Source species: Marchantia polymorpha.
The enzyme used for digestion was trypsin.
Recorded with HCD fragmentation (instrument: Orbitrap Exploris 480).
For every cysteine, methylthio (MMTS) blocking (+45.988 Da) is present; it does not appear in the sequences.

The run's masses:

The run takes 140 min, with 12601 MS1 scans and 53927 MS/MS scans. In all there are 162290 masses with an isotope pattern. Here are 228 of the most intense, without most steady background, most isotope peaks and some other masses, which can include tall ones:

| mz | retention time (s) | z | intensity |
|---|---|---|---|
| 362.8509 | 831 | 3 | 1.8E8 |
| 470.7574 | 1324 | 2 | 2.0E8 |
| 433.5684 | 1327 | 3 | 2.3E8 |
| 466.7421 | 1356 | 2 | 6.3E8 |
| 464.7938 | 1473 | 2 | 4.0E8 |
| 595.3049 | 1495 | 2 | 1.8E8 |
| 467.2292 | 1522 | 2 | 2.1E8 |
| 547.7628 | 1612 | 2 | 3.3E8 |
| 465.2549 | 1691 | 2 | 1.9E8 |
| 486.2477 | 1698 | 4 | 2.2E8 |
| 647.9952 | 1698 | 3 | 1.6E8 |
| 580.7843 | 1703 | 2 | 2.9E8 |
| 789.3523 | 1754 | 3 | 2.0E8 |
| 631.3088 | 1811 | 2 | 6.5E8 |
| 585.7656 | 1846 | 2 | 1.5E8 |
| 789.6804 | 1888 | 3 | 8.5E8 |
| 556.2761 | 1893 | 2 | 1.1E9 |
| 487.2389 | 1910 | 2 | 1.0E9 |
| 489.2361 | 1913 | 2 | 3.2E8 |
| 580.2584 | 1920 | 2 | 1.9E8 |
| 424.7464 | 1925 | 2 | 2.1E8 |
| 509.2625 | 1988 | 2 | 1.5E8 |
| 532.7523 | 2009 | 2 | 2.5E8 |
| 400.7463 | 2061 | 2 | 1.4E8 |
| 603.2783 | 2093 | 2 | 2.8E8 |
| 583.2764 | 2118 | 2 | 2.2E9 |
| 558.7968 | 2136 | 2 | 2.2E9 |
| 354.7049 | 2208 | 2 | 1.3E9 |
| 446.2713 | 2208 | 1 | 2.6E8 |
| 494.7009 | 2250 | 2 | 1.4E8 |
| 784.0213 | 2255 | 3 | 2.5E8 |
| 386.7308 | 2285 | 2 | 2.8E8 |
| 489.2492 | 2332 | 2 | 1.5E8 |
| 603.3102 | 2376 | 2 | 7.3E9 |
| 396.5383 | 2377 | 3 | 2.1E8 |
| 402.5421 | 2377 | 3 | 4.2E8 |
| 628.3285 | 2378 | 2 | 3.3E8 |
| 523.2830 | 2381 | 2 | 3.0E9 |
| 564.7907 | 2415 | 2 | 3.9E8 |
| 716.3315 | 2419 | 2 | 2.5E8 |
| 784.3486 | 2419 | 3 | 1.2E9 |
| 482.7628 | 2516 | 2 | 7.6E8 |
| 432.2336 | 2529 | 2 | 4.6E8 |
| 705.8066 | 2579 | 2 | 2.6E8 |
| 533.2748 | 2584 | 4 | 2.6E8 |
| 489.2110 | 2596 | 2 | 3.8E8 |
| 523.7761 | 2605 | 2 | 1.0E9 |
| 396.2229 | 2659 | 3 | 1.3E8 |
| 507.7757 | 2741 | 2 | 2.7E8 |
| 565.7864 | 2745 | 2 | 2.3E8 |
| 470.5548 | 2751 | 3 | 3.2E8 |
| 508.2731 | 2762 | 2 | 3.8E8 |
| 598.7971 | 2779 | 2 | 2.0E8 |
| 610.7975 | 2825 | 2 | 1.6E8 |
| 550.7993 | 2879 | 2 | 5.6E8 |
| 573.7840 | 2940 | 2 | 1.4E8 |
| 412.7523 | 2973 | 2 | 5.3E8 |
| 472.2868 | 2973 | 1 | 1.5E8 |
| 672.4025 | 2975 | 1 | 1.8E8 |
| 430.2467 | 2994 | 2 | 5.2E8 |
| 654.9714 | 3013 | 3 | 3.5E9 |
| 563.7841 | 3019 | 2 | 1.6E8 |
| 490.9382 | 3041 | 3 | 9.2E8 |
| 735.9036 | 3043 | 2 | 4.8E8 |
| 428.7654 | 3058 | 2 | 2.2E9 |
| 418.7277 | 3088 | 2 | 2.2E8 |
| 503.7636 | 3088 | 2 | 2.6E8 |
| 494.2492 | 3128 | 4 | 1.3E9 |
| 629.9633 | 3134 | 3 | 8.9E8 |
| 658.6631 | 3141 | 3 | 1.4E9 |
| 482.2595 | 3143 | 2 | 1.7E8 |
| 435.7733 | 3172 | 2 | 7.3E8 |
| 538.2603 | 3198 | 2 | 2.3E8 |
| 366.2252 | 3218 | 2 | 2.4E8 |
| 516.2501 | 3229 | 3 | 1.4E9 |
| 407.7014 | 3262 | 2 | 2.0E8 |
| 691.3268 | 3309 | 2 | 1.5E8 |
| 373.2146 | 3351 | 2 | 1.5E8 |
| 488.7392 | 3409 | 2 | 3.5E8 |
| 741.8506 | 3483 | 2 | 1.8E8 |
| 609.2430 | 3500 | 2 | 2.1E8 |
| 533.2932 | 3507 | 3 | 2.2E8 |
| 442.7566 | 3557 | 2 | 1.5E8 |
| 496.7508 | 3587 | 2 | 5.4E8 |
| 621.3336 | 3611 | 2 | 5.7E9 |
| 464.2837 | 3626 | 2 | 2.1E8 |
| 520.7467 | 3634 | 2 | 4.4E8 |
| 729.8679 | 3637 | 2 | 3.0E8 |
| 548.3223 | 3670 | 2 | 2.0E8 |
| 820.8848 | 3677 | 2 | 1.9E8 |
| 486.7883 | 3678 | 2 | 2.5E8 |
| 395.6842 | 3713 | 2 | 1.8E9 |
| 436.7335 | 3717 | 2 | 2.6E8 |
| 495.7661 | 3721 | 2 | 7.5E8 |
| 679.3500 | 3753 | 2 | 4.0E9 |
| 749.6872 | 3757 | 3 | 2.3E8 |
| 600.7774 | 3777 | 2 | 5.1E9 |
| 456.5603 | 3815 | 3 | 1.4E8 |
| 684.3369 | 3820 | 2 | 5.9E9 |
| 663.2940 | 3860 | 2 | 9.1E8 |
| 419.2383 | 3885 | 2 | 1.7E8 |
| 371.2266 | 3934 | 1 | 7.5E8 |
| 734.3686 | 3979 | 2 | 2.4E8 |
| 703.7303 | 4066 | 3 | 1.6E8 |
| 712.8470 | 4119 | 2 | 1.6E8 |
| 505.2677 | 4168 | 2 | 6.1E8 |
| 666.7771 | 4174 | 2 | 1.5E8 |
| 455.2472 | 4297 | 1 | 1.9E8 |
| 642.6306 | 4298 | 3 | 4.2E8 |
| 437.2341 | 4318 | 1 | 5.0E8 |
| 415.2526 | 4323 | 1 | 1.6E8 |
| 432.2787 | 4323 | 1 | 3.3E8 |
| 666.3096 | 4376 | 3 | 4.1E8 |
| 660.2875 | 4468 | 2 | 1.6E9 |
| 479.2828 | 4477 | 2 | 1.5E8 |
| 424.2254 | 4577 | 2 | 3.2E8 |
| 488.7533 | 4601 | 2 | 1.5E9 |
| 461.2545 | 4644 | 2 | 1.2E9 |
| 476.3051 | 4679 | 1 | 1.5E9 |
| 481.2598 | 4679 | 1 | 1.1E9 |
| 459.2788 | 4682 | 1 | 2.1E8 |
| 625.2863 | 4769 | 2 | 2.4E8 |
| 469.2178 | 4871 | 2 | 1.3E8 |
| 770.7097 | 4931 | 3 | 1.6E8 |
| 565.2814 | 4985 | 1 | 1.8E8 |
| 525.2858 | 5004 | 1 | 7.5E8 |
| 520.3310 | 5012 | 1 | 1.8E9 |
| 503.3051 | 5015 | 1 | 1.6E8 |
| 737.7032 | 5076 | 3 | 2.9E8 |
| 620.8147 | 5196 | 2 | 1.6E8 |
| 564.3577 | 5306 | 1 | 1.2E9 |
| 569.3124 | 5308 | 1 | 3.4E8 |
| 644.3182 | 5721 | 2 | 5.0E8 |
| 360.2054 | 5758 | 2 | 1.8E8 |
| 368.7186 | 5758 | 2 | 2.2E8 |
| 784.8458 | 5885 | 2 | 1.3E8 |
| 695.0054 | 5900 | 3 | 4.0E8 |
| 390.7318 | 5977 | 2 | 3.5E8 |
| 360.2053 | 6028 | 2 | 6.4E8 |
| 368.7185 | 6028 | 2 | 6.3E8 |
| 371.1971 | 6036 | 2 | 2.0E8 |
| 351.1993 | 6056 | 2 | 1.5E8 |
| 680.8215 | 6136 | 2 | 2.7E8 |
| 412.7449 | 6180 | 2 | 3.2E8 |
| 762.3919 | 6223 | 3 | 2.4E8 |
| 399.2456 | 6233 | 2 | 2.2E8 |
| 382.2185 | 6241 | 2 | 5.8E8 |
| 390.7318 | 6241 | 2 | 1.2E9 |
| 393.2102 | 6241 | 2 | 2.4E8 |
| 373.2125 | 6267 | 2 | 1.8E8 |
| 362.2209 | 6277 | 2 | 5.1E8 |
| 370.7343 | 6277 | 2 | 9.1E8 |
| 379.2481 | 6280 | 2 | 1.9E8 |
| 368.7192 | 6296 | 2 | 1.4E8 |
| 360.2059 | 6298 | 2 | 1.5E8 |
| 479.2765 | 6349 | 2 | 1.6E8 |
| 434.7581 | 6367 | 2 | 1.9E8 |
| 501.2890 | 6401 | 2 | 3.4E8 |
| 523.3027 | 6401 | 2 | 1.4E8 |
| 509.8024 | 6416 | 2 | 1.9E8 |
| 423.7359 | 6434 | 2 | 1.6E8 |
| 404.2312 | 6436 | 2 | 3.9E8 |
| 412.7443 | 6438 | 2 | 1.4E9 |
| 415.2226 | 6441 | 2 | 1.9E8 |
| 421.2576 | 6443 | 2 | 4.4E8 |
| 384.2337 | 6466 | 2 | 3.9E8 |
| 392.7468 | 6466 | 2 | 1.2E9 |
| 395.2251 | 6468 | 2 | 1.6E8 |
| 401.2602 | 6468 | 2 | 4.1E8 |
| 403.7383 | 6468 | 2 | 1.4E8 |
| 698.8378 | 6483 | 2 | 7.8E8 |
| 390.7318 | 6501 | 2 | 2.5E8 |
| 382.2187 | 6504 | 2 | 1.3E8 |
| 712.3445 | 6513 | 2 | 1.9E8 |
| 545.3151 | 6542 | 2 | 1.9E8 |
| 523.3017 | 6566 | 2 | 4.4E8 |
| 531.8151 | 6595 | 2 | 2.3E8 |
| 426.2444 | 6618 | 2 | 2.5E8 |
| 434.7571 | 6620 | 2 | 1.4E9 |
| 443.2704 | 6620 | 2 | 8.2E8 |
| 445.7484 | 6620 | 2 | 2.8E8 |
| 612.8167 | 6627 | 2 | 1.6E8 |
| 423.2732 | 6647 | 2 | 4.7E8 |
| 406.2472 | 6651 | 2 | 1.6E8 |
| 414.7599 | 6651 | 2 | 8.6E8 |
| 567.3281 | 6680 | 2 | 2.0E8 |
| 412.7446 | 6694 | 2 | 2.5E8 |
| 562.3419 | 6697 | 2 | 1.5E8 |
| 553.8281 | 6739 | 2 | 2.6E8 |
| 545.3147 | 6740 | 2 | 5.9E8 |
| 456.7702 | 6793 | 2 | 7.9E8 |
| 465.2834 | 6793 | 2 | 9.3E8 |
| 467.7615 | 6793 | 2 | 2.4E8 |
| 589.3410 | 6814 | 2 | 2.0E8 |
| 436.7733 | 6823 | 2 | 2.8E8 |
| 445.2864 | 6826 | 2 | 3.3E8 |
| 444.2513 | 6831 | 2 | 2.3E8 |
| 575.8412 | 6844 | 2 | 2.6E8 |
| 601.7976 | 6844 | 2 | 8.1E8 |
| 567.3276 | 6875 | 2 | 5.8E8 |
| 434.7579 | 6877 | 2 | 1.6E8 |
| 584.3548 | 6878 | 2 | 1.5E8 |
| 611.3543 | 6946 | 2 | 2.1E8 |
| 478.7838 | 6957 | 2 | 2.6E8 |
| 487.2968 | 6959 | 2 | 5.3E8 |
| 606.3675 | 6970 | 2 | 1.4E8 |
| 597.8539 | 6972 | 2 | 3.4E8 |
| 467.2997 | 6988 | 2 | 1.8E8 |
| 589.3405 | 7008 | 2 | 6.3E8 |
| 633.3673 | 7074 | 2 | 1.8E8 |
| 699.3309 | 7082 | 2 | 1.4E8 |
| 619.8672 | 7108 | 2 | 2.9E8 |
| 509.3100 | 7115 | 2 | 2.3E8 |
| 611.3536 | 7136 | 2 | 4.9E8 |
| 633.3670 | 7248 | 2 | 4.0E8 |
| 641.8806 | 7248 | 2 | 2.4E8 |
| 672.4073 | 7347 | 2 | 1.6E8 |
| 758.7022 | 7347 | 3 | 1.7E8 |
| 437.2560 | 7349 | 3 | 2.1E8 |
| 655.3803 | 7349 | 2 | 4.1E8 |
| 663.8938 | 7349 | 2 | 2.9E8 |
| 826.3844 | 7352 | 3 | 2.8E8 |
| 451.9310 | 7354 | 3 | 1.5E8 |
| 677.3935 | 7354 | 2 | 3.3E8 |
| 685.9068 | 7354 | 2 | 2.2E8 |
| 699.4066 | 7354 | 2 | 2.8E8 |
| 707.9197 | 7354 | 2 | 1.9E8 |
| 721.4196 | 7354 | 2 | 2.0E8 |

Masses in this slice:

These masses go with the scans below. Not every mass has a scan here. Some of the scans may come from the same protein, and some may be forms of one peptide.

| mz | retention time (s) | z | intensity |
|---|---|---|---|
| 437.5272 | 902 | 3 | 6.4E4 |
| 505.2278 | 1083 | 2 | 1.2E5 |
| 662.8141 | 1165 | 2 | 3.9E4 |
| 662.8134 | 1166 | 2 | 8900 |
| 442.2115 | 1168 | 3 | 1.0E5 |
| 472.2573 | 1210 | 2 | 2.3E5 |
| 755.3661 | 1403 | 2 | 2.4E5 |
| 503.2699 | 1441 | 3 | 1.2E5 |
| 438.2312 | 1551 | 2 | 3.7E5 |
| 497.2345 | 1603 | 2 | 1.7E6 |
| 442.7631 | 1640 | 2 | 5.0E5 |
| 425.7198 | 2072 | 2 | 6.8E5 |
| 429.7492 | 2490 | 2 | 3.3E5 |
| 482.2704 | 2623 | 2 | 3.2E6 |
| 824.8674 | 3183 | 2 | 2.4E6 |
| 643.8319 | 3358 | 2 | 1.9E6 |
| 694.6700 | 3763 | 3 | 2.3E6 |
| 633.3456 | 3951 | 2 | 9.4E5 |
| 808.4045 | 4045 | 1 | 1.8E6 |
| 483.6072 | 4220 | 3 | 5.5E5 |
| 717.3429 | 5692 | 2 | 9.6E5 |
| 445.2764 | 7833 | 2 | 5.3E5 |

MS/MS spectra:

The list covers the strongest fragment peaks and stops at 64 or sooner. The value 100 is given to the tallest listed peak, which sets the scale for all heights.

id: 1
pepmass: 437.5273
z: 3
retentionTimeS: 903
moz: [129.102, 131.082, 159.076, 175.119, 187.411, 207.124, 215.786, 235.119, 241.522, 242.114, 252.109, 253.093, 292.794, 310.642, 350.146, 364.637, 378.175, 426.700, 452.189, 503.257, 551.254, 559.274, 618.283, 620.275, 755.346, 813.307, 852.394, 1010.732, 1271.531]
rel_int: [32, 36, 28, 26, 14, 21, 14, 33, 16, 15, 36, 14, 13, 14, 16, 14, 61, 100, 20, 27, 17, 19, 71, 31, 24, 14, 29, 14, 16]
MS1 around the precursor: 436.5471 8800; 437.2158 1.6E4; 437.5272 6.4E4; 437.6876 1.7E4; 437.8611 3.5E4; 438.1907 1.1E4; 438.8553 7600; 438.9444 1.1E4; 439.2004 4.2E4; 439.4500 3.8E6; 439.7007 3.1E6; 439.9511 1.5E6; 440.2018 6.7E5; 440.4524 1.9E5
Explained peaks: 175.12 y1 +R, 503.26 y5, 618.28 y6 +D, 755.35 y7 +H, 378.18 y7²⁺, 852.39 y8 +P, 426.70 y8²⁺, 620.28 y12²⁺, 159.08 b2 +AS, 131.08 a2, 207.12 int(PH-CO), 235.12 int(PH), 253.09 int(HD), 350.15 int(DPH)
Top hit: ASANDPHDAAADR
Confidence in the match: 99%

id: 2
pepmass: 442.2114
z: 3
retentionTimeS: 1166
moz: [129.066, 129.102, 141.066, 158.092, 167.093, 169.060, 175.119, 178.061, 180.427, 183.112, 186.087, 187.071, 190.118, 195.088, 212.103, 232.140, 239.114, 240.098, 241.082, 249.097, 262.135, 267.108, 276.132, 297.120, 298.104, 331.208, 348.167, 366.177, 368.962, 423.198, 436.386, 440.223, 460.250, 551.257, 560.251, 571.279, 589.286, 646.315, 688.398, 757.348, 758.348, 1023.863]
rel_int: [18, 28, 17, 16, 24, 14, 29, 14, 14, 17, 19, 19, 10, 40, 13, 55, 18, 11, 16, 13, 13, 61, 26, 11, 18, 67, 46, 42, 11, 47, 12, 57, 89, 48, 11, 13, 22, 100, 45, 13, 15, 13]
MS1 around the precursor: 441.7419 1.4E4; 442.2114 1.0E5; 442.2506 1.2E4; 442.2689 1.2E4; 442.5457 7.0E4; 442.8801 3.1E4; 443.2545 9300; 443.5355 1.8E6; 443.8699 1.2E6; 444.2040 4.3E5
Explained peaks: 175.12 y1 +R, 232.14 y2 +G, 331.21 y3 +V, 460.25 y4 +E, 646.32 y6 +GE, 267.11 b2 +HE, 366.18 b3 +V, 423.20 b4 +G, 212.10 b4²⁺, 551.26 b5 +Q, 276.13 b5²⁺, 158.09 y1-NH3, 571.28 y5-H2O, 757.35 y7-NH3, 249.10 b2-H2O, 348.17 b3-H2O, 239.11 a2, 169.06 int(GE-H2O), 186.09 int(GQ), 187.07 int(GE)
Top hit: HEVGQQGEEVGR
Confidence in the match: 99%

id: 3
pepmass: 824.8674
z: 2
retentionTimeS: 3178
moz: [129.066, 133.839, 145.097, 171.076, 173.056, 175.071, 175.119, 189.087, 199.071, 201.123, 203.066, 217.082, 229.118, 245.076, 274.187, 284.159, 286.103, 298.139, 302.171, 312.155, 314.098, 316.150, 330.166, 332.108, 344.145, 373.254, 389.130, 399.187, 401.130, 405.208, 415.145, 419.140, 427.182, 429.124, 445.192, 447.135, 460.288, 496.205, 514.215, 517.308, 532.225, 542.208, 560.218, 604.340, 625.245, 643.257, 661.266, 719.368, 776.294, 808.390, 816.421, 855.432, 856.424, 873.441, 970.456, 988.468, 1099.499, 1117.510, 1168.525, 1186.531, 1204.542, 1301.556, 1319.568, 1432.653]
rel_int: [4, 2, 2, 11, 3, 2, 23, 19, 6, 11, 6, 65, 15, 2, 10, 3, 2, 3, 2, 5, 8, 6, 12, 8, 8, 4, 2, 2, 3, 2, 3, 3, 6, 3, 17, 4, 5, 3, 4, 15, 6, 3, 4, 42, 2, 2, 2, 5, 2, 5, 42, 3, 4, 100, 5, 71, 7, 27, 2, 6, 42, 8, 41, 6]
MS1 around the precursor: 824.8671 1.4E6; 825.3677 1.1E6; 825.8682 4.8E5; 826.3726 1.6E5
Explained peaks: 175.12 y1 +R, 274.19 y2 +V, 373.25 y3 +V, 460.29 y4 +S, 517.31 y5 +G, 604.34 y6 +S, 719.37 y7 +D, 816.42 y8 +P, 873.44 y9 +G, 988.47 y10 +D, 1117.51 y11 +E, 1204.54 y12 +S, 1319.57 y13 +D, 1432.65 y14 +L, 217.08 b2 +TD, 330.17 b3 +L, 445.19 b4 +D, 532.23 b5 +S, 661.27 b6 +E, 776.29 b7 +D, 855.43 y9-H2O, 970.46 y10-H2O, 1099.50 y11-H2O, 1186.53 y12-H2O, 1301.56 y13-H2O, 199.07 b2-H2O, 312.16 b3-H2O, 427.18 b4-H2O, 514.22 b5-H2O, 643.26 b6-H2O, 189.09 a2, 302.17 a3, 173.06 int(DG), 175.07 int(DS-CO), 201.12 int(DL-CO), 203.07 int(DS), 229.12 int(DL), 245.08 int(ED), 298.14 int(LDS-H2O), 314.10 int(DSE-H2O), 316.15 int(LDS), 332.11 int(DSE), 344.15 int(DLD), 389.13 int(SEDG), 447.14 int(DSED)
Top hit: TDLDSEDGPDSGSVVR
Confidence in the match: 99%

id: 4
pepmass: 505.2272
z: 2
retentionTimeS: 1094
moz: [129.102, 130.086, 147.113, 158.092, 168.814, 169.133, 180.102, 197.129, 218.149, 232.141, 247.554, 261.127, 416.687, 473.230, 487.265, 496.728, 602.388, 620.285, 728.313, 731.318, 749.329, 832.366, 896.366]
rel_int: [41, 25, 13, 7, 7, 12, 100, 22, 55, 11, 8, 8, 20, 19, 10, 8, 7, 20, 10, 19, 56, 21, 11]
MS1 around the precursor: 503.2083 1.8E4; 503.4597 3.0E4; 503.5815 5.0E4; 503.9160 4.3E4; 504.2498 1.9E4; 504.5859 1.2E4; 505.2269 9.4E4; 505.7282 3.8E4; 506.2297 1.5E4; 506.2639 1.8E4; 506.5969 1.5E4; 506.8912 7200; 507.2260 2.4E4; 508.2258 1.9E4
Explained peaks: 147.11 y1 +K, 218.15 y2 +A, 620.29 y6, 749.33 y7 +E, 896.37 y8 +M(+15.99), 261.13 b2 +LM(+15.99), 129.10 y1-H2O, 130.09 y1-NH3, 731.32 y7-H2O, 832.37 y8-CH4SO, 197.13 b2-CH4SO, 728.31 b7-CH4SO, 473.23 precursor-CH4SO²⁺
Top hit: LM(+15.99)EDSAEAK
Confidence in the match: 99%

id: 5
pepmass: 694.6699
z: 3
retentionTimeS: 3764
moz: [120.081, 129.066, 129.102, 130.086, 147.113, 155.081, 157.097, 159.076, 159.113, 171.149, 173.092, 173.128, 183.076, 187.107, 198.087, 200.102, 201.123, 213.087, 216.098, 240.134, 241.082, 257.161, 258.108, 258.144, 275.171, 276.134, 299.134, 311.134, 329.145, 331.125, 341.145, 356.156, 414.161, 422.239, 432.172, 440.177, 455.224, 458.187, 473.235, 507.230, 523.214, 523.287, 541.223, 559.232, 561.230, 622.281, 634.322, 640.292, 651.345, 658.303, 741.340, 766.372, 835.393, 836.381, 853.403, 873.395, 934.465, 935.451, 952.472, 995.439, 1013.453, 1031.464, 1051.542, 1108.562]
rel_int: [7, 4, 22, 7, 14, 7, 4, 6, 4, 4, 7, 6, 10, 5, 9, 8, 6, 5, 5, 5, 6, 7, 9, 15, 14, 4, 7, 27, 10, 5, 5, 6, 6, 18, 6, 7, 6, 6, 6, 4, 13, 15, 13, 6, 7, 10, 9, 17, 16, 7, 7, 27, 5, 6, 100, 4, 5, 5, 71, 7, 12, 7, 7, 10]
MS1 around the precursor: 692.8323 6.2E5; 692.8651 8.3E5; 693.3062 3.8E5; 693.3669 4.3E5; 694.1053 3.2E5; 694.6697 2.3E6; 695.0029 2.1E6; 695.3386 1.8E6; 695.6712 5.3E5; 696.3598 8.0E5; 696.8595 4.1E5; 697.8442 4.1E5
Explained peaks: 147.11 y1 +K, 275.17 y2 +Q, 422.24 y3 +F, 523.29 y4 +T, 651.35 y5 +Q, 766.37 y6 +D, 853.40 y7 +S, 952.47 y8 +V, 1051.54 y9 +V, 1108.56 y10 +G, 329.15 b3 +EAQ, 458.19 b4 +E, 559.23 b5 +T, 658.30 b6 +V, 873.40 b9 +TGG, 1031.46 b11 +TG, 129.10 y1-H2O, 130.09 y1-NH3, 257.16 y2-H2O, 258.14 y2-NH3, 634.32 y5-NH3, 835.39 y7-H2O, 836.38 y7-NH3, 934.47 y8-H2O, 935.45 y8-NH3, 183.08 b2-H2O, 311.13 b3-H2O, 440.18 b4-H2O, 541.22 b5-H2O, 640.29 b6-H2O, 741.34 b7-H2O, 1013.45 b11-H2O, 173.09 a2, 157.10 int(GV), 159.08 int(TG), 159.11 int(VS-CO), 173.13 int(TV-CO), 187.11 int(VS), 198.09 int(TGG-H2O), 200.10 int(AQ), 201.12 int(TV), 216.10 int(TGG), 258.11 int(QE), 276.13 int(FQ), 331.13 int(SDQ), 432.17 int(SDQT), 120.08 immonium F
Top hit: EAQETVTGGTGVVSDQTFQK
Confidence in the match: 99%

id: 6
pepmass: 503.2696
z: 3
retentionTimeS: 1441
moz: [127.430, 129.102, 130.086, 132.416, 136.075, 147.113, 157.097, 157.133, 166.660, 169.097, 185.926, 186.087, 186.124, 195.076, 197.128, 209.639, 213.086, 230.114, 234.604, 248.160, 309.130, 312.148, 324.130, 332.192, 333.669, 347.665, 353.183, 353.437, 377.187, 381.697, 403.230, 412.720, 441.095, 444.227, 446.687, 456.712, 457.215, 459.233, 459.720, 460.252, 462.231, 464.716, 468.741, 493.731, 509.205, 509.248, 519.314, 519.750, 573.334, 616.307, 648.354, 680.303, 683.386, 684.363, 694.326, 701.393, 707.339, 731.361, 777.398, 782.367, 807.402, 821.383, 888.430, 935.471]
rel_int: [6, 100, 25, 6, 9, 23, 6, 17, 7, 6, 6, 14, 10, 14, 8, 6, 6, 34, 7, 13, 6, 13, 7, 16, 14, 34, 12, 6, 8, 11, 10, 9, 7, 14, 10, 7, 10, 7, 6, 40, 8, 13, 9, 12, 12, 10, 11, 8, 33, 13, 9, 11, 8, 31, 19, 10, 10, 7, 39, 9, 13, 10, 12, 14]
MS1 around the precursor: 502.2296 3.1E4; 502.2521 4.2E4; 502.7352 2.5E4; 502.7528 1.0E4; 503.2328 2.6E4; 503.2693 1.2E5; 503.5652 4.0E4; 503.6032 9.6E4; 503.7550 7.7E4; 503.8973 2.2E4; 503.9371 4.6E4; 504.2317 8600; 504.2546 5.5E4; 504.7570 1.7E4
Explained peaks: 147.11 y1 +K, 332.19 y3 +GQ, 403.23 y4 +A, 460.25 y5 +G, 573.33 y6 +I, 701.39 y7 +Q, 186.12 b2 +GK, 509.25 b5 +EGH, 312.15 b6²⁺ +N, 694.33 b7 +A, 347.67 b7²⁺, 807.40 b8 +L, 935.47 b9 +Q, 129.10 y1-H2O, 130.09 y1-NH3, 684.36 y7-NH3, 169.10 b2-NH3, 459.23 b9-H2O²⁺, 459.72 b9-NH3²⁺, 186.09 int(GAG), 309.13 int(GHN), 324.13 int(EGH)
Top hit: GKEGHNALQIGAGQK
Confidence in the match: 99%

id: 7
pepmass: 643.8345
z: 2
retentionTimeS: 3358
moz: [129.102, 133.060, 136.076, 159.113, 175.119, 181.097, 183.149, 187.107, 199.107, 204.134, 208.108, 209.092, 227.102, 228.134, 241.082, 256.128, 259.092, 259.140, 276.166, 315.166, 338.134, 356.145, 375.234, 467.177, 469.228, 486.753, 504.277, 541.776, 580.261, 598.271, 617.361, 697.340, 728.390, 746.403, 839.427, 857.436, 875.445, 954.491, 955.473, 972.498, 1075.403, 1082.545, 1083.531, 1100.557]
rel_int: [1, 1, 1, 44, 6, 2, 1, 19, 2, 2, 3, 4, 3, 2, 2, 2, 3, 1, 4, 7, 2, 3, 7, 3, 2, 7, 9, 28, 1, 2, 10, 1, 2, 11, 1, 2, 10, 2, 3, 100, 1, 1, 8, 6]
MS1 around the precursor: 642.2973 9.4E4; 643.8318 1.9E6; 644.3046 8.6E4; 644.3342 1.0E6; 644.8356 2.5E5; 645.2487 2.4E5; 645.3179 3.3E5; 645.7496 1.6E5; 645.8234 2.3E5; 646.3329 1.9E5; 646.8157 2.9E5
Explained peaks: 175.12 y1 +R, 276.17 y2 +T, 375.23 y3 +V, 504.28 y4 +E, 617.36 y5 +L, 746.40 y6 +E, 875.45 y7 +E, 972.50 y8 +P, 486.75 y8²⁺, 1100.56 y9 +Q, 187.11 b2 +SV, 315.17 b3 +Q, 259.14 y2-NH3, 728.39 y6-H2O, 857.44 y7-H2O, 954.49 y8-H2O, 955.47 y8-NH3, 1082.55 y9-H2O, 1083.53 y9-NH3, 541.78 y9-H2O²⁺, 159.11 a2, 199.11 int(PE-CO), 209.09 int(PE-H2O), 227.10 int(PE), 228.13 int(VQ), 241.08 int(EE-H2O), 259.09 int(EE), 338.13 int(PEE-H2O), 356.15 int(PEE), 469.23 int(PEEL), 598.27 int(PEELE), 697.34 int(PEELEV)
Top hit: SVQPEELEVTR
Confidence in the match: 99%

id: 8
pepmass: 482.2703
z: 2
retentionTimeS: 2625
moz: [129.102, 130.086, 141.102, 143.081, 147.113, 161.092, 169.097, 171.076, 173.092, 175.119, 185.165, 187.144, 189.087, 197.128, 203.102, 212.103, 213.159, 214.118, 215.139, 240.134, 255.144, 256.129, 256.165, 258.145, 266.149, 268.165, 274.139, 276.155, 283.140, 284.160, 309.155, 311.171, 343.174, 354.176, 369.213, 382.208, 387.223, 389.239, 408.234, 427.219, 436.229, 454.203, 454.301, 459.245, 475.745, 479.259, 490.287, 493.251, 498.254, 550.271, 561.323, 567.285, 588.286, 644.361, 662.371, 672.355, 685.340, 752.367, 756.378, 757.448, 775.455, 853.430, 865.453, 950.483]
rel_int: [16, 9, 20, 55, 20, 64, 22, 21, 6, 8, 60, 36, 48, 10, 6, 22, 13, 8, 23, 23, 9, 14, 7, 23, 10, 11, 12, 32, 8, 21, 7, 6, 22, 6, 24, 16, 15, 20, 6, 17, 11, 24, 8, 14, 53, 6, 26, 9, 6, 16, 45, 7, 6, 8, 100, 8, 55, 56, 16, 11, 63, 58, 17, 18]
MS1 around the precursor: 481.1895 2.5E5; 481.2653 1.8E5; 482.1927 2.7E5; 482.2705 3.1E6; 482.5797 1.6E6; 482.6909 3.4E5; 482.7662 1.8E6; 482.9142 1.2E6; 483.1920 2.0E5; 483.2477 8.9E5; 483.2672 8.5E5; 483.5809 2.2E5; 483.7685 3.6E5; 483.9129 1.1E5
Explained peaks: 147.11 y1 +K, 276.16 y2 +E, 389.24 y3 +I, 490.29 y4 +T, 561.32 y5 +A, 662.37 y6 +T, 775.46 y7 +L, 189.09 b2 +ST, 129.10 y1-H2O, 130.09 y1-NH3, 258.15 y2-H2O, 644.36 y6-H2O, 757.45 y7-H2O, 171.08 b2-H2O, 284.16 b3-H2O, 161.09 a2, 256.13 int(TAT-H2O), 274.14 int(TAT), 387.22 int(TLTA)
Top hit: STLTATIEK
Confidence in the match: 99%
Likely co-fragmented peptide: GGPAAAAPPAPEHFR/3 at m/z 482.58, with 175.12 y1, 212.10 b3, 283.14 b4, 354.18 b5, 459.25 y3, 588.29 y4, 685.34 y5, 756.38 y6, 853.43 y7, 950.48 y8

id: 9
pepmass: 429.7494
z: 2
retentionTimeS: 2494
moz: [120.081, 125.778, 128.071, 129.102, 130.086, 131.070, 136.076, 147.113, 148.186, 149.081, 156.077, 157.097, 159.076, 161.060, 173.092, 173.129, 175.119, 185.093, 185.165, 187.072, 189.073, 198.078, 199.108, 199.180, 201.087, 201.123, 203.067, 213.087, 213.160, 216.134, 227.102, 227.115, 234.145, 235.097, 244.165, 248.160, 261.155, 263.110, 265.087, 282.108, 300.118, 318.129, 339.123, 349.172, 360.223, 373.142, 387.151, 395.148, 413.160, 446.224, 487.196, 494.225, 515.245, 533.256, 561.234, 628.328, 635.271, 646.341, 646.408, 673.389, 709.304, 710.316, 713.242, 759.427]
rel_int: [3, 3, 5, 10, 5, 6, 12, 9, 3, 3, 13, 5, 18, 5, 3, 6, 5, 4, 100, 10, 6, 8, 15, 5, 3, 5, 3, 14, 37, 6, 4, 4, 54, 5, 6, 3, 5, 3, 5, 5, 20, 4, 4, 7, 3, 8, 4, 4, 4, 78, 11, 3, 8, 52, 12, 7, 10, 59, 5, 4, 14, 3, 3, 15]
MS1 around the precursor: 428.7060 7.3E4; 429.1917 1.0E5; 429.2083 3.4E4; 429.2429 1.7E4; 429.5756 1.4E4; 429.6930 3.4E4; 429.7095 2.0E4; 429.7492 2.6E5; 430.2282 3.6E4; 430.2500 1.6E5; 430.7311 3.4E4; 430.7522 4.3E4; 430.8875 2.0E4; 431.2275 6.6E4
Explained peaks: 147.11 y1 +K, 234.15 y2 +S, 349.17 y3 +D, 446.22 y4 +P, 533.26 y5 +S, 646.34 y6 +L, 759.43 y7 +L, 213.16 b2 +VL, 129.10 y1-H2O, 130.09 y1-NH3, 216.13 y2-H2O, 515.25 y5-H2O, 628.33 y6-H2O, 185.17 a2, 157.10 int(SP-CO), 173.13 int(LS-CO), 185.09 int(SP), 201.12 int(LS), 203.07 int(DS), 213.09 int(PD), 282.11 int(SPD-H2O), 300.12 int(SPD), 387.15 int(SPDS)
Top hit: VLLSPDSK
Confidence in the match: 99%

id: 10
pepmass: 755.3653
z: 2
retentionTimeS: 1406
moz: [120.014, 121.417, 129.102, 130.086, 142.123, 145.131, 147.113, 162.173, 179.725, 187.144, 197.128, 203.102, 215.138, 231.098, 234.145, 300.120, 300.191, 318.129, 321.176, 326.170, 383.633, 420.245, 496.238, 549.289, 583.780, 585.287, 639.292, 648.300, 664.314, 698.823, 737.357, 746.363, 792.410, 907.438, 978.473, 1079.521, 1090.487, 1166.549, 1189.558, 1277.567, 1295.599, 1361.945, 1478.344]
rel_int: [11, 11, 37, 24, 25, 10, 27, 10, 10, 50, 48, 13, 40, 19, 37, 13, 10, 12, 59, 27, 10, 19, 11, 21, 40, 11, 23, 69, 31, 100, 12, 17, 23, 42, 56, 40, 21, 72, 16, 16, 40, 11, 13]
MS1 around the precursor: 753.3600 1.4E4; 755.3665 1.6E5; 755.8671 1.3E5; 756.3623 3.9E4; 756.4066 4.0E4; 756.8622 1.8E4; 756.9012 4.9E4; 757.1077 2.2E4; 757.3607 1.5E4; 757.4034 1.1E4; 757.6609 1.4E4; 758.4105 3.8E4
Explained peaks: 147.11 y1 +K, 234.15 y2 +S, 321.18 y3 +S, 420.25 y4 +V, 549.29 y5 +E, 664.31 y6 +D, 792.41 y7 +K, 907.44 y8 +D, 978.47 y9 +A, 1079.52 y10 +T, 1166.55 y11 +S, 583.78 y11²⁺, 1295.60 y12 +E, 648.30 y12²⁺, 698.82 y13²⁺ +T, 215.14 b2 +LT, 1090.49 b10, 1189.56 b11 +V, 129.10 y1-H2O, 130.09 y1-NH3, 639.29 y12-H2O²⁺, 197.13 b2-H2O, 326.17 b3-H2O, 585.29 b6-H2O, 187.14 a2, 746.36 precursor-H2O²⁺, 203.10 int(TE-CO), 231.10 int(TE), 300.12 int(TES-H2O), 318.13 int(TES)
Top hit: LTESTADKDEVSSK
Confidence in the match: 99%

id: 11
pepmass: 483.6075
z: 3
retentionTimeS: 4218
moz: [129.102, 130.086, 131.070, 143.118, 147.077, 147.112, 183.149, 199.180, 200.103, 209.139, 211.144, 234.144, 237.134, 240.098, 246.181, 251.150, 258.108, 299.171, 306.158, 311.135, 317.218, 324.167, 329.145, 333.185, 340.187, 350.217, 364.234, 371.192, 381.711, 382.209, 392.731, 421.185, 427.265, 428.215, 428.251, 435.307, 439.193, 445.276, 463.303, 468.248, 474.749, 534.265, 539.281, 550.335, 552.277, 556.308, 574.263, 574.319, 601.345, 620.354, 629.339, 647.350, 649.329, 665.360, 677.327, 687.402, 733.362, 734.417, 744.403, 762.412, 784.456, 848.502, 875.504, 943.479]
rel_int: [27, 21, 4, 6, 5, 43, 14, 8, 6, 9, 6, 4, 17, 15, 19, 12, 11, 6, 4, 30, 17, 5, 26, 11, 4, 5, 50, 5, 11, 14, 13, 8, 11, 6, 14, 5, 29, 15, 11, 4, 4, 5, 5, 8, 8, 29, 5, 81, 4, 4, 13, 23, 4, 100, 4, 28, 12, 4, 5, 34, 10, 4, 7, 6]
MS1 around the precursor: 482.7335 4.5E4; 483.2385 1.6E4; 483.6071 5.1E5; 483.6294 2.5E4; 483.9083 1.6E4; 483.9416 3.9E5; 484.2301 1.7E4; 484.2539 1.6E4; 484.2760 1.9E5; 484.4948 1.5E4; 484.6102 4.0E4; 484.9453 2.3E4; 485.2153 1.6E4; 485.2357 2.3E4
Explained peaks: 147.11 y1 +K, 246.18 y2 +V, 317.22 y3 +A, 445.28 y4 +Q, 574.32 y5 +E, 687.40 y6 +L, 784.46 y7 +P, 392.73 y7²⁺, 364.23 b3 +LLH, 463.30 b4 +V, 550.34 b5 +S, 665.36 b6 +D, 333.19 b6²⁺, 762.41 b7 +P, 381.71 b7²⁺, 875.50 b8 +L, 129.10 y1-H2O, 130.09 y1-NH3, 427.27 y4-H2O, 428.25 y4-NH3, 556.31 y5-H2O, 647.35 b6-H2O, 744.40 b7-H2O, 199.18 a2, 435.31 a4, 734.42 a7, 183.15 int(PL-CO), 200.10 int(QA), 209.14 int(HV-CO), 211.14 int(PL), 237.13 int(HV), 240.10 int(EQ-H2O), 251.15 int(LH), 258.11 int(EQ), 299.17 int(QAV), 306.16 int(HVS-H2O), 311.14 int(EQA-H2O), 324.17 int(HVS), 329.15 int(EQA), 340.19 int(PLE), 350.22 int(LHV), 371.19 int(LEQ), 428.22 int(EQAV), 439.19 int(HVSD), 468.25 int(PLEQ), 539.28 int(PLEQA)
Top hit: LLHVSDPLEQAVK
Confidence in the match: 99%

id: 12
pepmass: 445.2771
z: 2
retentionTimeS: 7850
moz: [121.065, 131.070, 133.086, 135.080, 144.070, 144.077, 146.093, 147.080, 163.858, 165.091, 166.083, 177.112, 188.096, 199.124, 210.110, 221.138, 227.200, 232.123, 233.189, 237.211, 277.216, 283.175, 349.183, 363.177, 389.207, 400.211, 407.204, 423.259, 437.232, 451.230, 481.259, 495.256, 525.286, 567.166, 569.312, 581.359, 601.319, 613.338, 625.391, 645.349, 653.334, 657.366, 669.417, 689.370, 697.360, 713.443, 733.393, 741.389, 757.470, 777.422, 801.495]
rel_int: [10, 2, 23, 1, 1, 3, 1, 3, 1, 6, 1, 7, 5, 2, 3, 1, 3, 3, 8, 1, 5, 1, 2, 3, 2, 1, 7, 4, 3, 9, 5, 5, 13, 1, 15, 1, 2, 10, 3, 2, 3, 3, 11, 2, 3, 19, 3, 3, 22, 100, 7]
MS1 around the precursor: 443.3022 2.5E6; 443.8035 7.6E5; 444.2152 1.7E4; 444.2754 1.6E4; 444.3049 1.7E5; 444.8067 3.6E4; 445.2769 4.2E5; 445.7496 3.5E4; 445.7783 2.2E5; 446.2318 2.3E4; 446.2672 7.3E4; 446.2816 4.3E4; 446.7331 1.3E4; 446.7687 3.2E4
Explained peaks: none made
Top hit: not identified

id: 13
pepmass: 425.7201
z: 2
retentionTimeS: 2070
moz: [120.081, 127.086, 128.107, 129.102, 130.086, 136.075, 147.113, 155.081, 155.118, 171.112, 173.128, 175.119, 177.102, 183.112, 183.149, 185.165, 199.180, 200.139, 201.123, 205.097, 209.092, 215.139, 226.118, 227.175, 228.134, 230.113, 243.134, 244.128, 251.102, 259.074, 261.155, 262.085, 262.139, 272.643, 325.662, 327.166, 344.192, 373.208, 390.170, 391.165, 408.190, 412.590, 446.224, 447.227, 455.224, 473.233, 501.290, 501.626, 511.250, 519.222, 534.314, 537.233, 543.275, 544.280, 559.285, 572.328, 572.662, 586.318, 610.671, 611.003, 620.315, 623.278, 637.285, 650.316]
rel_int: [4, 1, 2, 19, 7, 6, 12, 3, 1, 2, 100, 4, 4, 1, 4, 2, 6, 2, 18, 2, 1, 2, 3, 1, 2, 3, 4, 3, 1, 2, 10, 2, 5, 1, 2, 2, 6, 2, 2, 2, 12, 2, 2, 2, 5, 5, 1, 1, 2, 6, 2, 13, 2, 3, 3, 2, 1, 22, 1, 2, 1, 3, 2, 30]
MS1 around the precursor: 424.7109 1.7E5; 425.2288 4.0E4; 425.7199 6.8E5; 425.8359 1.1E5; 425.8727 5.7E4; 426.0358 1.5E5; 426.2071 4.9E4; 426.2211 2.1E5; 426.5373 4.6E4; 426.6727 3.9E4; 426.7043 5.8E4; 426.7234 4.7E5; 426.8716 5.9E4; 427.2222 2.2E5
Explained peaks: 147.11 y1 +K, 261.16 y2 +N, 408.19 y3 +M(+15.99), 537.23 y4 +E, 650.32 y5 +L, 325.66 y5²⁺, 201.12 b2 +SL, 129.10 y1-H2O, 130.09 y1-NH3, 244.13 y2-NH3, 344.19 y3-CH4SO, 391.17 y3-NH3, 473.23 y4-CH4SO, 519.22 y4-H2O, 586.32 y5-CH4SO, 183.11 b2-H2O, 173.13 a2, 199.18 int(LL-CO), 215.14 int(LE-CO), 227.18 int(LL), 243.13 int(LE), 262.09 int(M(+15.99)N), 390.17 int(LEM(+15.99))
Top hit: SLLEM(+15.99)NK
Confidence in the match: 98%

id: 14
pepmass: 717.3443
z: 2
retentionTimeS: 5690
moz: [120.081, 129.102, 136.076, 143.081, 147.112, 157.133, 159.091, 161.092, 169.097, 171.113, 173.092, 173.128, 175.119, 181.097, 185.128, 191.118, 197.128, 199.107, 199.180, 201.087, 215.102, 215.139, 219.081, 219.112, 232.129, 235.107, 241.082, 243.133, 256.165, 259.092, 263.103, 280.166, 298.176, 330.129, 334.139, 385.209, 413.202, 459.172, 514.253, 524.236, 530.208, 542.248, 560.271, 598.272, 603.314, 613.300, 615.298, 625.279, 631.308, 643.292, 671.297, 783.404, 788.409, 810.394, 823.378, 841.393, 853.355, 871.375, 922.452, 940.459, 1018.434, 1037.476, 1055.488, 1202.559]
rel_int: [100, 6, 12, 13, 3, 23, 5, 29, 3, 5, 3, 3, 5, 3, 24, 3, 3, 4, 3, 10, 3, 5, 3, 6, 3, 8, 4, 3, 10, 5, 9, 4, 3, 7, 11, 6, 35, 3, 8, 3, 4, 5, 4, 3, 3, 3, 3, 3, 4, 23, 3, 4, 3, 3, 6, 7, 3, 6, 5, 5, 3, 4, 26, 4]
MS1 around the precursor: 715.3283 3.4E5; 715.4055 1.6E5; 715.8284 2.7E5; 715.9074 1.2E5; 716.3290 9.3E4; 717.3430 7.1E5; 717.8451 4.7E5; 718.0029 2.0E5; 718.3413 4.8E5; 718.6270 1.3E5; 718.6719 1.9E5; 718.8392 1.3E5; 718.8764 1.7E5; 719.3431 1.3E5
Explained peaks: 161.09 y2 +AA, 232.13 y3 +A, 185.13 b2 +AL, 256.17 b3 +A, 385.21 b4 +E, 514.25 b5 +E, 643.29 b6 +E, 841.39 b8 +PT, 940.46 b9 +V, 1055.49 b10 +D, 1202.56 b11 +F, 143.08 y2-H2O, 625.28 b6-H2O, 823.38 b8-H2O, 922.45 b9-H2O, 1037.48 b10-H2O, 157.13 a2, 615.30 a6, 171.11 int(PT-CO), 173.09 int(AE-CO), 181.10 int(PT-H2O), 191.12 int(FA-CO), 199.11 int(PT), 201.09 int(AE), 215.10 int(VD), 219.11 int(FA), 235.11 int(DF-CO), 241.08 int(EE-H2O), 259.09 int(EE), 263.10 int(DF), 280.17 int(PTV-H2O), 298.18 int(PTV), 330.13 int(AEE), 334.14 int(DFA), 413.20 int(PTVD), 459.17 int(AEEE), 560.27 int(PTVDF), 631.31 int(PTVDFA), 120.08 immonium F
Top hit: ALAEEEPTVDFAAA
Confidence in the match: 99%

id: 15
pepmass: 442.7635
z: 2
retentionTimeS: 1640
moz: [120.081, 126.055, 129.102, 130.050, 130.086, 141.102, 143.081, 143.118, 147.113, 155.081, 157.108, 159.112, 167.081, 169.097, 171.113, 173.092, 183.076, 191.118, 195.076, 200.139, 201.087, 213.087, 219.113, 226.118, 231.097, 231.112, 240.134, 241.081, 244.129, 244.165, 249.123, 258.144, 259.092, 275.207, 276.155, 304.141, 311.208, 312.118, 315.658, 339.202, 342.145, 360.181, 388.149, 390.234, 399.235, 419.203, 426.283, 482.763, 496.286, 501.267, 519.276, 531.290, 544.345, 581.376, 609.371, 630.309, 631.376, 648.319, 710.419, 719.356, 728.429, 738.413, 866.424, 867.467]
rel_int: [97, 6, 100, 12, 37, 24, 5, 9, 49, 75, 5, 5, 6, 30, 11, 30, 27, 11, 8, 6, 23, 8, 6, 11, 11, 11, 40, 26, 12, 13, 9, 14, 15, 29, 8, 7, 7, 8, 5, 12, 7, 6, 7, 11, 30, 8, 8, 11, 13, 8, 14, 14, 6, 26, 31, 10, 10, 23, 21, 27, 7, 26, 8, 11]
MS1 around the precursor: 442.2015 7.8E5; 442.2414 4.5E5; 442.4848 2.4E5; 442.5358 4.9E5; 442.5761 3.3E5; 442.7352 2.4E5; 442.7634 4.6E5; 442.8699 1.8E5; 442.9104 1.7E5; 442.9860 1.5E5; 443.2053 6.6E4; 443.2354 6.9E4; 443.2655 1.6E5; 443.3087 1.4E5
Explained peaks: 147.11 y1 +K, 276.16 y2 +E, 399.24 b3 +RLE, 496.29 b4 +P, 609.37 b5 +L, 738.41 b6 +E, 129.10 y1-H2O, 130.09 y1-NH3, 258.14 y2-H2O, 240.13 b4-NH3²⁺, 581.38 a5, 710.42 a6
Top hit: RLEPLEK
Confidence in the match: 99%
Likely co-fragmented peptide: EAEEFAEEDKK/3 at m/z 442.20, with 201.09 b2, 275.21 y2, 390.23 y3, 519.28 y4, 648.32 y5, 719.36 y6, 866.42 y7

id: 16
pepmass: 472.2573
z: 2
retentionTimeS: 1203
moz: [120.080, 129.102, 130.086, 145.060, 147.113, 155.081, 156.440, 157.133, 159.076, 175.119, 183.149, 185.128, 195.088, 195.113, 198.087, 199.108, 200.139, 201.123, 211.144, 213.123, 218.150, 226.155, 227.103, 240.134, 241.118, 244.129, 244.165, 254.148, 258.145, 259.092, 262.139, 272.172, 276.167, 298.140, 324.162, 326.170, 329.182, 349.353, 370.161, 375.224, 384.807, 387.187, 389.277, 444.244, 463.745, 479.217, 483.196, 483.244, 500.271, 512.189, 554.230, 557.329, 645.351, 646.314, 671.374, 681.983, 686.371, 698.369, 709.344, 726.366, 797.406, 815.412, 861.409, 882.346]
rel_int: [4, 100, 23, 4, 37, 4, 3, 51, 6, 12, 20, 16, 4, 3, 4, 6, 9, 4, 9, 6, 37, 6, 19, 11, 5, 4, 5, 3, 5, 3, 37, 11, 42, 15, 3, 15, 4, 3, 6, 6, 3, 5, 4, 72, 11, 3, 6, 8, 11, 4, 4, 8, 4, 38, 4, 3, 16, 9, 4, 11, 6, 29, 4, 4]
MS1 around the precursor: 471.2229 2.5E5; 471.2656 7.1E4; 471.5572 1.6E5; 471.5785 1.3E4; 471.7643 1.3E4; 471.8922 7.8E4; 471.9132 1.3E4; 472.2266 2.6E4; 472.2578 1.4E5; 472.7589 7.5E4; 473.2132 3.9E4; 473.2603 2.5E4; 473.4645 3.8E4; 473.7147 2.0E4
Explained peaks: 147.11 y1 +K, 218.15 y2 +A, 444.24 y4 +PE, 557.33 y5 +I, 686.37 y6 +E, 815.41 y7 +E, 258.15 b2 +KE, 387.19 b3 +E, 500.27 b4 +I, 726.37 b6 +PE, 797.41 b7 +A, 129.10 y1-H2O, 130.09 y1-NH3, 200.14 y2-H2O, 201.12 y2-NH3, 329.18 y3-H2O, 240.13 b2-H2O, 241.12 b2-NH3, 370.16 b3-NH3, 483.24 b4-NH3, 709.34 b6-NH3, 698.37 a6, 463.75 precursor-NH3²⁺, 298.14 int(PEA)
Top hit: KEEIPEAK
Confidence in the match: 99%

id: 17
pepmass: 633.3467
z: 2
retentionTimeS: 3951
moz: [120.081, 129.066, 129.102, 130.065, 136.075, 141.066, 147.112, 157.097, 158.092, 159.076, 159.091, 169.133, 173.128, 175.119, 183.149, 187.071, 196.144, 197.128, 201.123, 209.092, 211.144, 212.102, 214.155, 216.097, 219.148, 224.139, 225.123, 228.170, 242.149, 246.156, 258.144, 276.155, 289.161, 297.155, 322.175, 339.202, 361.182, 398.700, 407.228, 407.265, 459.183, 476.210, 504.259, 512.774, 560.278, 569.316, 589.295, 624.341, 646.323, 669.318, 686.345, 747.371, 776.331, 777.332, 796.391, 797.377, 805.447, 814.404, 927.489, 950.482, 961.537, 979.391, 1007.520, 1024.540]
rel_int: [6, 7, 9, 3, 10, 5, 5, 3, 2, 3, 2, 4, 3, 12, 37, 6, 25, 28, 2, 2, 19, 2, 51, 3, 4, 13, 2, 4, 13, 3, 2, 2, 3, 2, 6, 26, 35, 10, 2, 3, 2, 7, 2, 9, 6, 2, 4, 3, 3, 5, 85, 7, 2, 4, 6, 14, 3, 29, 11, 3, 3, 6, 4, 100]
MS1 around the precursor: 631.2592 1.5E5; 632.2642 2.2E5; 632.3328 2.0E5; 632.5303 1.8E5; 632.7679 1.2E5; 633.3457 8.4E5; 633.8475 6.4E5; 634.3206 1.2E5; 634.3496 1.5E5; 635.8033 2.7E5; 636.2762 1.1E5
Explained peaks: 175.12 y1 +R, 361.18 y3 +GE, 476.21 y4 +D, 589.30 y5 +I, 686.35 y6 +P, 814.40 y7 +Q, 927.49 y8 +I, 1024.54 y9 +P, 512.77 y9²⁺, 569.32 y10²⁺ +L, 242.15 b2 +QL, 339.20 b3 +P, 158.09 y1-NH3, 459.18 y4-NH3, 669.32 y6-NH3, 796.39 y7-H2O, 797.38 y7-NH3, 398.70 y7-H2O²⁺, 1007.52 y9-NH3, 504.26 y9-NH3²⁺, 224.14 b2-H2O, 225.12 b2-NH3, 322.18 b3-NH3, 214.16 a2, 624.34 precursor-H2O²⁺, 159.08 int(GE-CO), 183.15 int(LP-CO), 187.07 int(GE), 211.14 int(LP)
Top hit: QLPIQPIDGER
Confidence in the match: 99%

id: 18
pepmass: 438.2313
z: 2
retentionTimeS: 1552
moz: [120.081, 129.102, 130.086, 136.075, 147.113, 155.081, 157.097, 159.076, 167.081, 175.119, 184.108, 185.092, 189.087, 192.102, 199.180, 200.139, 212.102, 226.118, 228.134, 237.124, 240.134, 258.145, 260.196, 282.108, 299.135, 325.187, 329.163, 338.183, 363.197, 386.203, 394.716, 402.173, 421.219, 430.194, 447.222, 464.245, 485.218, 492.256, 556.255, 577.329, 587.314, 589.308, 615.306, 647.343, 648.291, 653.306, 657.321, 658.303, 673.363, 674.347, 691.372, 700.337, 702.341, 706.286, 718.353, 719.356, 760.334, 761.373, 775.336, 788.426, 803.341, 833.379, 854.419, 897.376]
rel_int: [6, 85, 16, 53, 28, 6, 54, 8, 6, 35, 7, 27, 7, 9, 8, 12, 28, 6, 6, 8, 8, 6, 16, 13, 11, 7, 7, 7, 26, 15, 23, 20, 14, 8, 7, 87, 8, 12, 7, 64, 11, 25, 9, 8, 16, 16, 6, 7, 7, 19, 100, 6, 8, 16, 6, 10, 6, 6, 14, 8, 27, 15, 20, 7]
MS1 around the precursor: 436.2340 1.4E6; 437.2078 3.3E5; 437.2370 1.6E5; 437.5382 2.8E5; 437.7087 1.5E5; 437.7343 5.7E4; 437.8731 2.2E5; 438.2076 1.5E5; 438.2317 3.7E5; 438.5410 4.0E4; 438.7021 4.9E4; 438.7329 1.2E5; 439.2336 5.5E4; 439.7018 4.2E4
Explained peaks: 175.12 y1 +R, 363.20 y3 +ST, 464.25 y4 +T, 577.33 y5 +L, 691.37 y6 +N, 788.43 y7 +P, 394.72 y7²⁺, 185.09 b2 +SP, 299.14 b3 +N, 447.22 y4-NH3, 673.36 y6-H2O, 674.35 y6-NH3, 386.20 y7-NH3²⁺, 167.08 b2-H2O, 282.11 b3-NH3, 157.10 a2, 184.11 int(PN-CO), 189.09 int(TS), 200.14 int(NL-CO), 212.10 int(PN), 228.13 int(NL), 325.19 int(PNL)
Top hit: SPNLTSTR
Confidence in the match: 99%

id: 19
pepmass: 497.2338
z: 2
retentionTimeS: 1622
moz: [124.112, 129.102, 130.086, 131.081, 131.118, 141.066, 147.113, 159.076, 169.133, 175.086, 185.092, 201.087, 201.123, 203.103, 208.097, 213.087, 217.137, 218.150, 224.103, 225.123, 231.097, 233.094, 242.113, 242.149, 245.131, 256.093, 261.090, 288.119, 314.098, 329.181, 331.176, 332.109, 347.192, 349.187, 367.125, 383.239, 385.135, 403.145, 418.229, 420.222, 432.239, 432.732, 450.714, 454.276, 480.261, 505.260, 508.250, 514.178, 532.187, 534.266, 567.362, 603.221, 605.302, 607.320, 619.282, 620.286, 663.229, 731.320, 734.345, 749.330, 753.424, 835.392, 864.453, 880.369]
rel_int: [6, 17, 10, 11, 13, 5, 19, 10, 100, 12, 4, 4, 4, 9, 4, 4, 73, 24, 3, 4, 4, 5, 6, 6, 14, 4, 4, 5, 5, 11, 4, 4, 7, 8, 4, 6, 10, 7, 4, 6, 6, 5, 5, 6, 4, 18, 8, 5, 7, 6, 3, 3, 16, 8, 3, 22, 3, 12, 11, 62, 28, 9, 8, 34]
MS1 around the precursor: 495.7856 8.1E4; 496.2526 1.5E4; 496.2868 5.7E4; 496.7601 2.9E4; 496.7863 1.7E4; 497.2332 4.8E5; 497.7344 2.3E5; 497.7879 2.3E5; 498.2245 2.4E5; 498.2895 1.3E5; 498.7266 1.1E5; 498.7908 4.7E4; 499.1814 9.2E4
Against scan 4, the neutral mass is about 15.99 Da lighter. The peaks in common include that scan's y1, y2, y6 and y7. Moved by the same mass: scan 4's y8 to 880.37.
Explained peaks: 147.11 y1 +K, 218.15 y2 +A, 347.19 y3 +E, 418.23 y4 +A, 505.26 y5 +S, 620.29 y6 +D, 749.33 y7 +E, 880.37 y8 +M, 245.13 b2 +LM, 129.10 y1-H2O, 130.09 y1-NH3, 201.12 y2-NH3, 329.18 y3-H2O, 731.32 y7-H2O, 217.14 a2, 131.08 int(SA-CO), 141.07 int(SA-H2O), 159.08 int(SA), 201.09 int(AE), 233.09 int(ME-CO), 261.09 int(ME), 288.12 int(SAE), 314.10 int(EDS-H2O), 332.11 int(EDS), 403.15 int(EDSA)
Top hit: LMEDSAEAK
Confidence in the match: 90%
Likely co-fragmented peptide: LQGEIAHVK/2 at m/z 497.79, with 242.15 b2, 383.24 y3, 454.28 y4, 567.36 y5, 753.42 y7

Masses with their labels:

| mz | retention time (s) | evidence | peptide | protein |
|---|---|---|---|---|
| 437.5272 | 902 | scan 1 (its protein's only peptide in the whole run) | ASANDPHDAAADR | OVATE domain-containing protein (A0A176WL92) (rests on one peptide) |
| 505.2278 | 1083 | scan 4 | LM(+15.99)EDSAEAK | Uncharacterized protein (A0A176W800) |
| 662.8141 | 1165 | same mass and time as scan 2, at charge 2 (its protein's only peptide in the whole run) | HEVGQQGEEVGR | Uncharacterized protein (A0A176WSV8) (rests on one peptide) |
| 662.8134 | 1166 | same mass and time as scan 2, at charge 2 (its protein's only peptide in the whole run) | HEVGQQGEEVGR | Uncharacterized protein (A0A176WSV8) (rests on one peptide) |
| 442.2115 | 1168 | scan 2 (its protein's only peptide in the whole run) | HEVGQQGEEVGR | Uncharacterized protein (A0A176WSV8) (rests on one peptide) |
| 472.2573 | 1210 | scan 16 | KEEIPEAK | Uncharacterized protein (A0A176W800) |
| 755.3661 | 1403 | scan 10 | LTESTADKDEVSSK | Uncharacterized protein (A0A176W800) |
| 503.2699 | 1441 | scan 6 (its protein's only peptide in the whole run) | GKEGHNALQIGAGQK | Large ribosomal subunit protein uL3m (A0A176VR44) (rests on one peptide) |
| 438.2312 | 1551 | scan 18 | SPNLTSTR | MINDY deubiquitinase domain-containing protein (A0A2R6WCS7) |
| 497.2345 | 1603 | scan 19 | LMEDSAEAK | Uncharacterized protein (A0A176W800) |
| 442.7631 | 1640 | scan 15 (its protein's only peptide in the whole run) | RLEPLEK | Uncharacterized protein (A0A176W7W6) (rests on one peptide) |
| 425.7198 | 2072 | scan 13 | SLLEM(+15.99)NK | Uncharacterized protein (A0A176WGR3) |
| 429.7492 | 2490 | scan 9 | VLLSPDSK | Uncharacterized protein (A0A176WGR3) |
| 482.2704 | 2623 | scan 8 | STLTATIEK | Thioredoxin domain-containing protein (A0A176WI37) |
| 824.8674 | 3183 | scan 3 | TDLDSEDGPDSGSVVR | MINDY deubiquitinase domain-containing protein (A0A2R6WCS7) |
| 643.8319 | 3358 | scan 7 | SVQPEELEVTR | MINDY deubiquitinase domain-containing protein (A0A2R6WCS7) |
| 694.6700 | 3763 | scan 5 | EAQETVTGGTGVVSDQTFQK | Thioredoxin domain-containing protein (A0A176WI37) |
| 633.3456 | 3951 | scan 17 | QLPIQPIDGER | MINDY deubiquitinase domain-containing protein (A0A2R6WCS7) |
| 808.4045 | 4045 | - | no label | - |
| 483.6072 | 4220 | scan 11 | LLHVSDPLEQAVK | Uncharacterized protein (A0A176WGR3) |
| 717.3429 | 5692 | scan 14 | ALAEEEPTVDFAAA | MINDY deubiquitinase domain-containing protein (A0A2R6WCS7) |
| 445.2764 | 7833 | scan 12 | no label | - |

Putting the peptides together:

- Scans 3, 7, 14, 17 and 18: 5 peptides of MINDY deubiquitinase domain-containing protein (MARPO_0108s0010, A0A2R6WCS7). These scans cover residues 184-197, 307-322, 353-363, 378-388 and 754-761 of its 786 residues.
- Scans 4, 10, 16 and 19: 3 peptides of Uncharacterized protein (AXG93_2175s1180, A0A176W800). These scans cover residues 149-157, 249-262 and 291-298 of its 312 residues.
- Scans 5 and 8: 2 peptides of Thioredoxin domain-containing protein (AXG93_2772s1110, A0A176WI37). These scans cover residues 282-301 and 384-392 of its 396 residues.
- Scans 9, 11 and 13: 3 peptides of Uncharacterized protein (AXG93_1865s1270, A0A176WGR3). These scans cover residues 721-733, 825-831 and 852-859 of its 952 residues.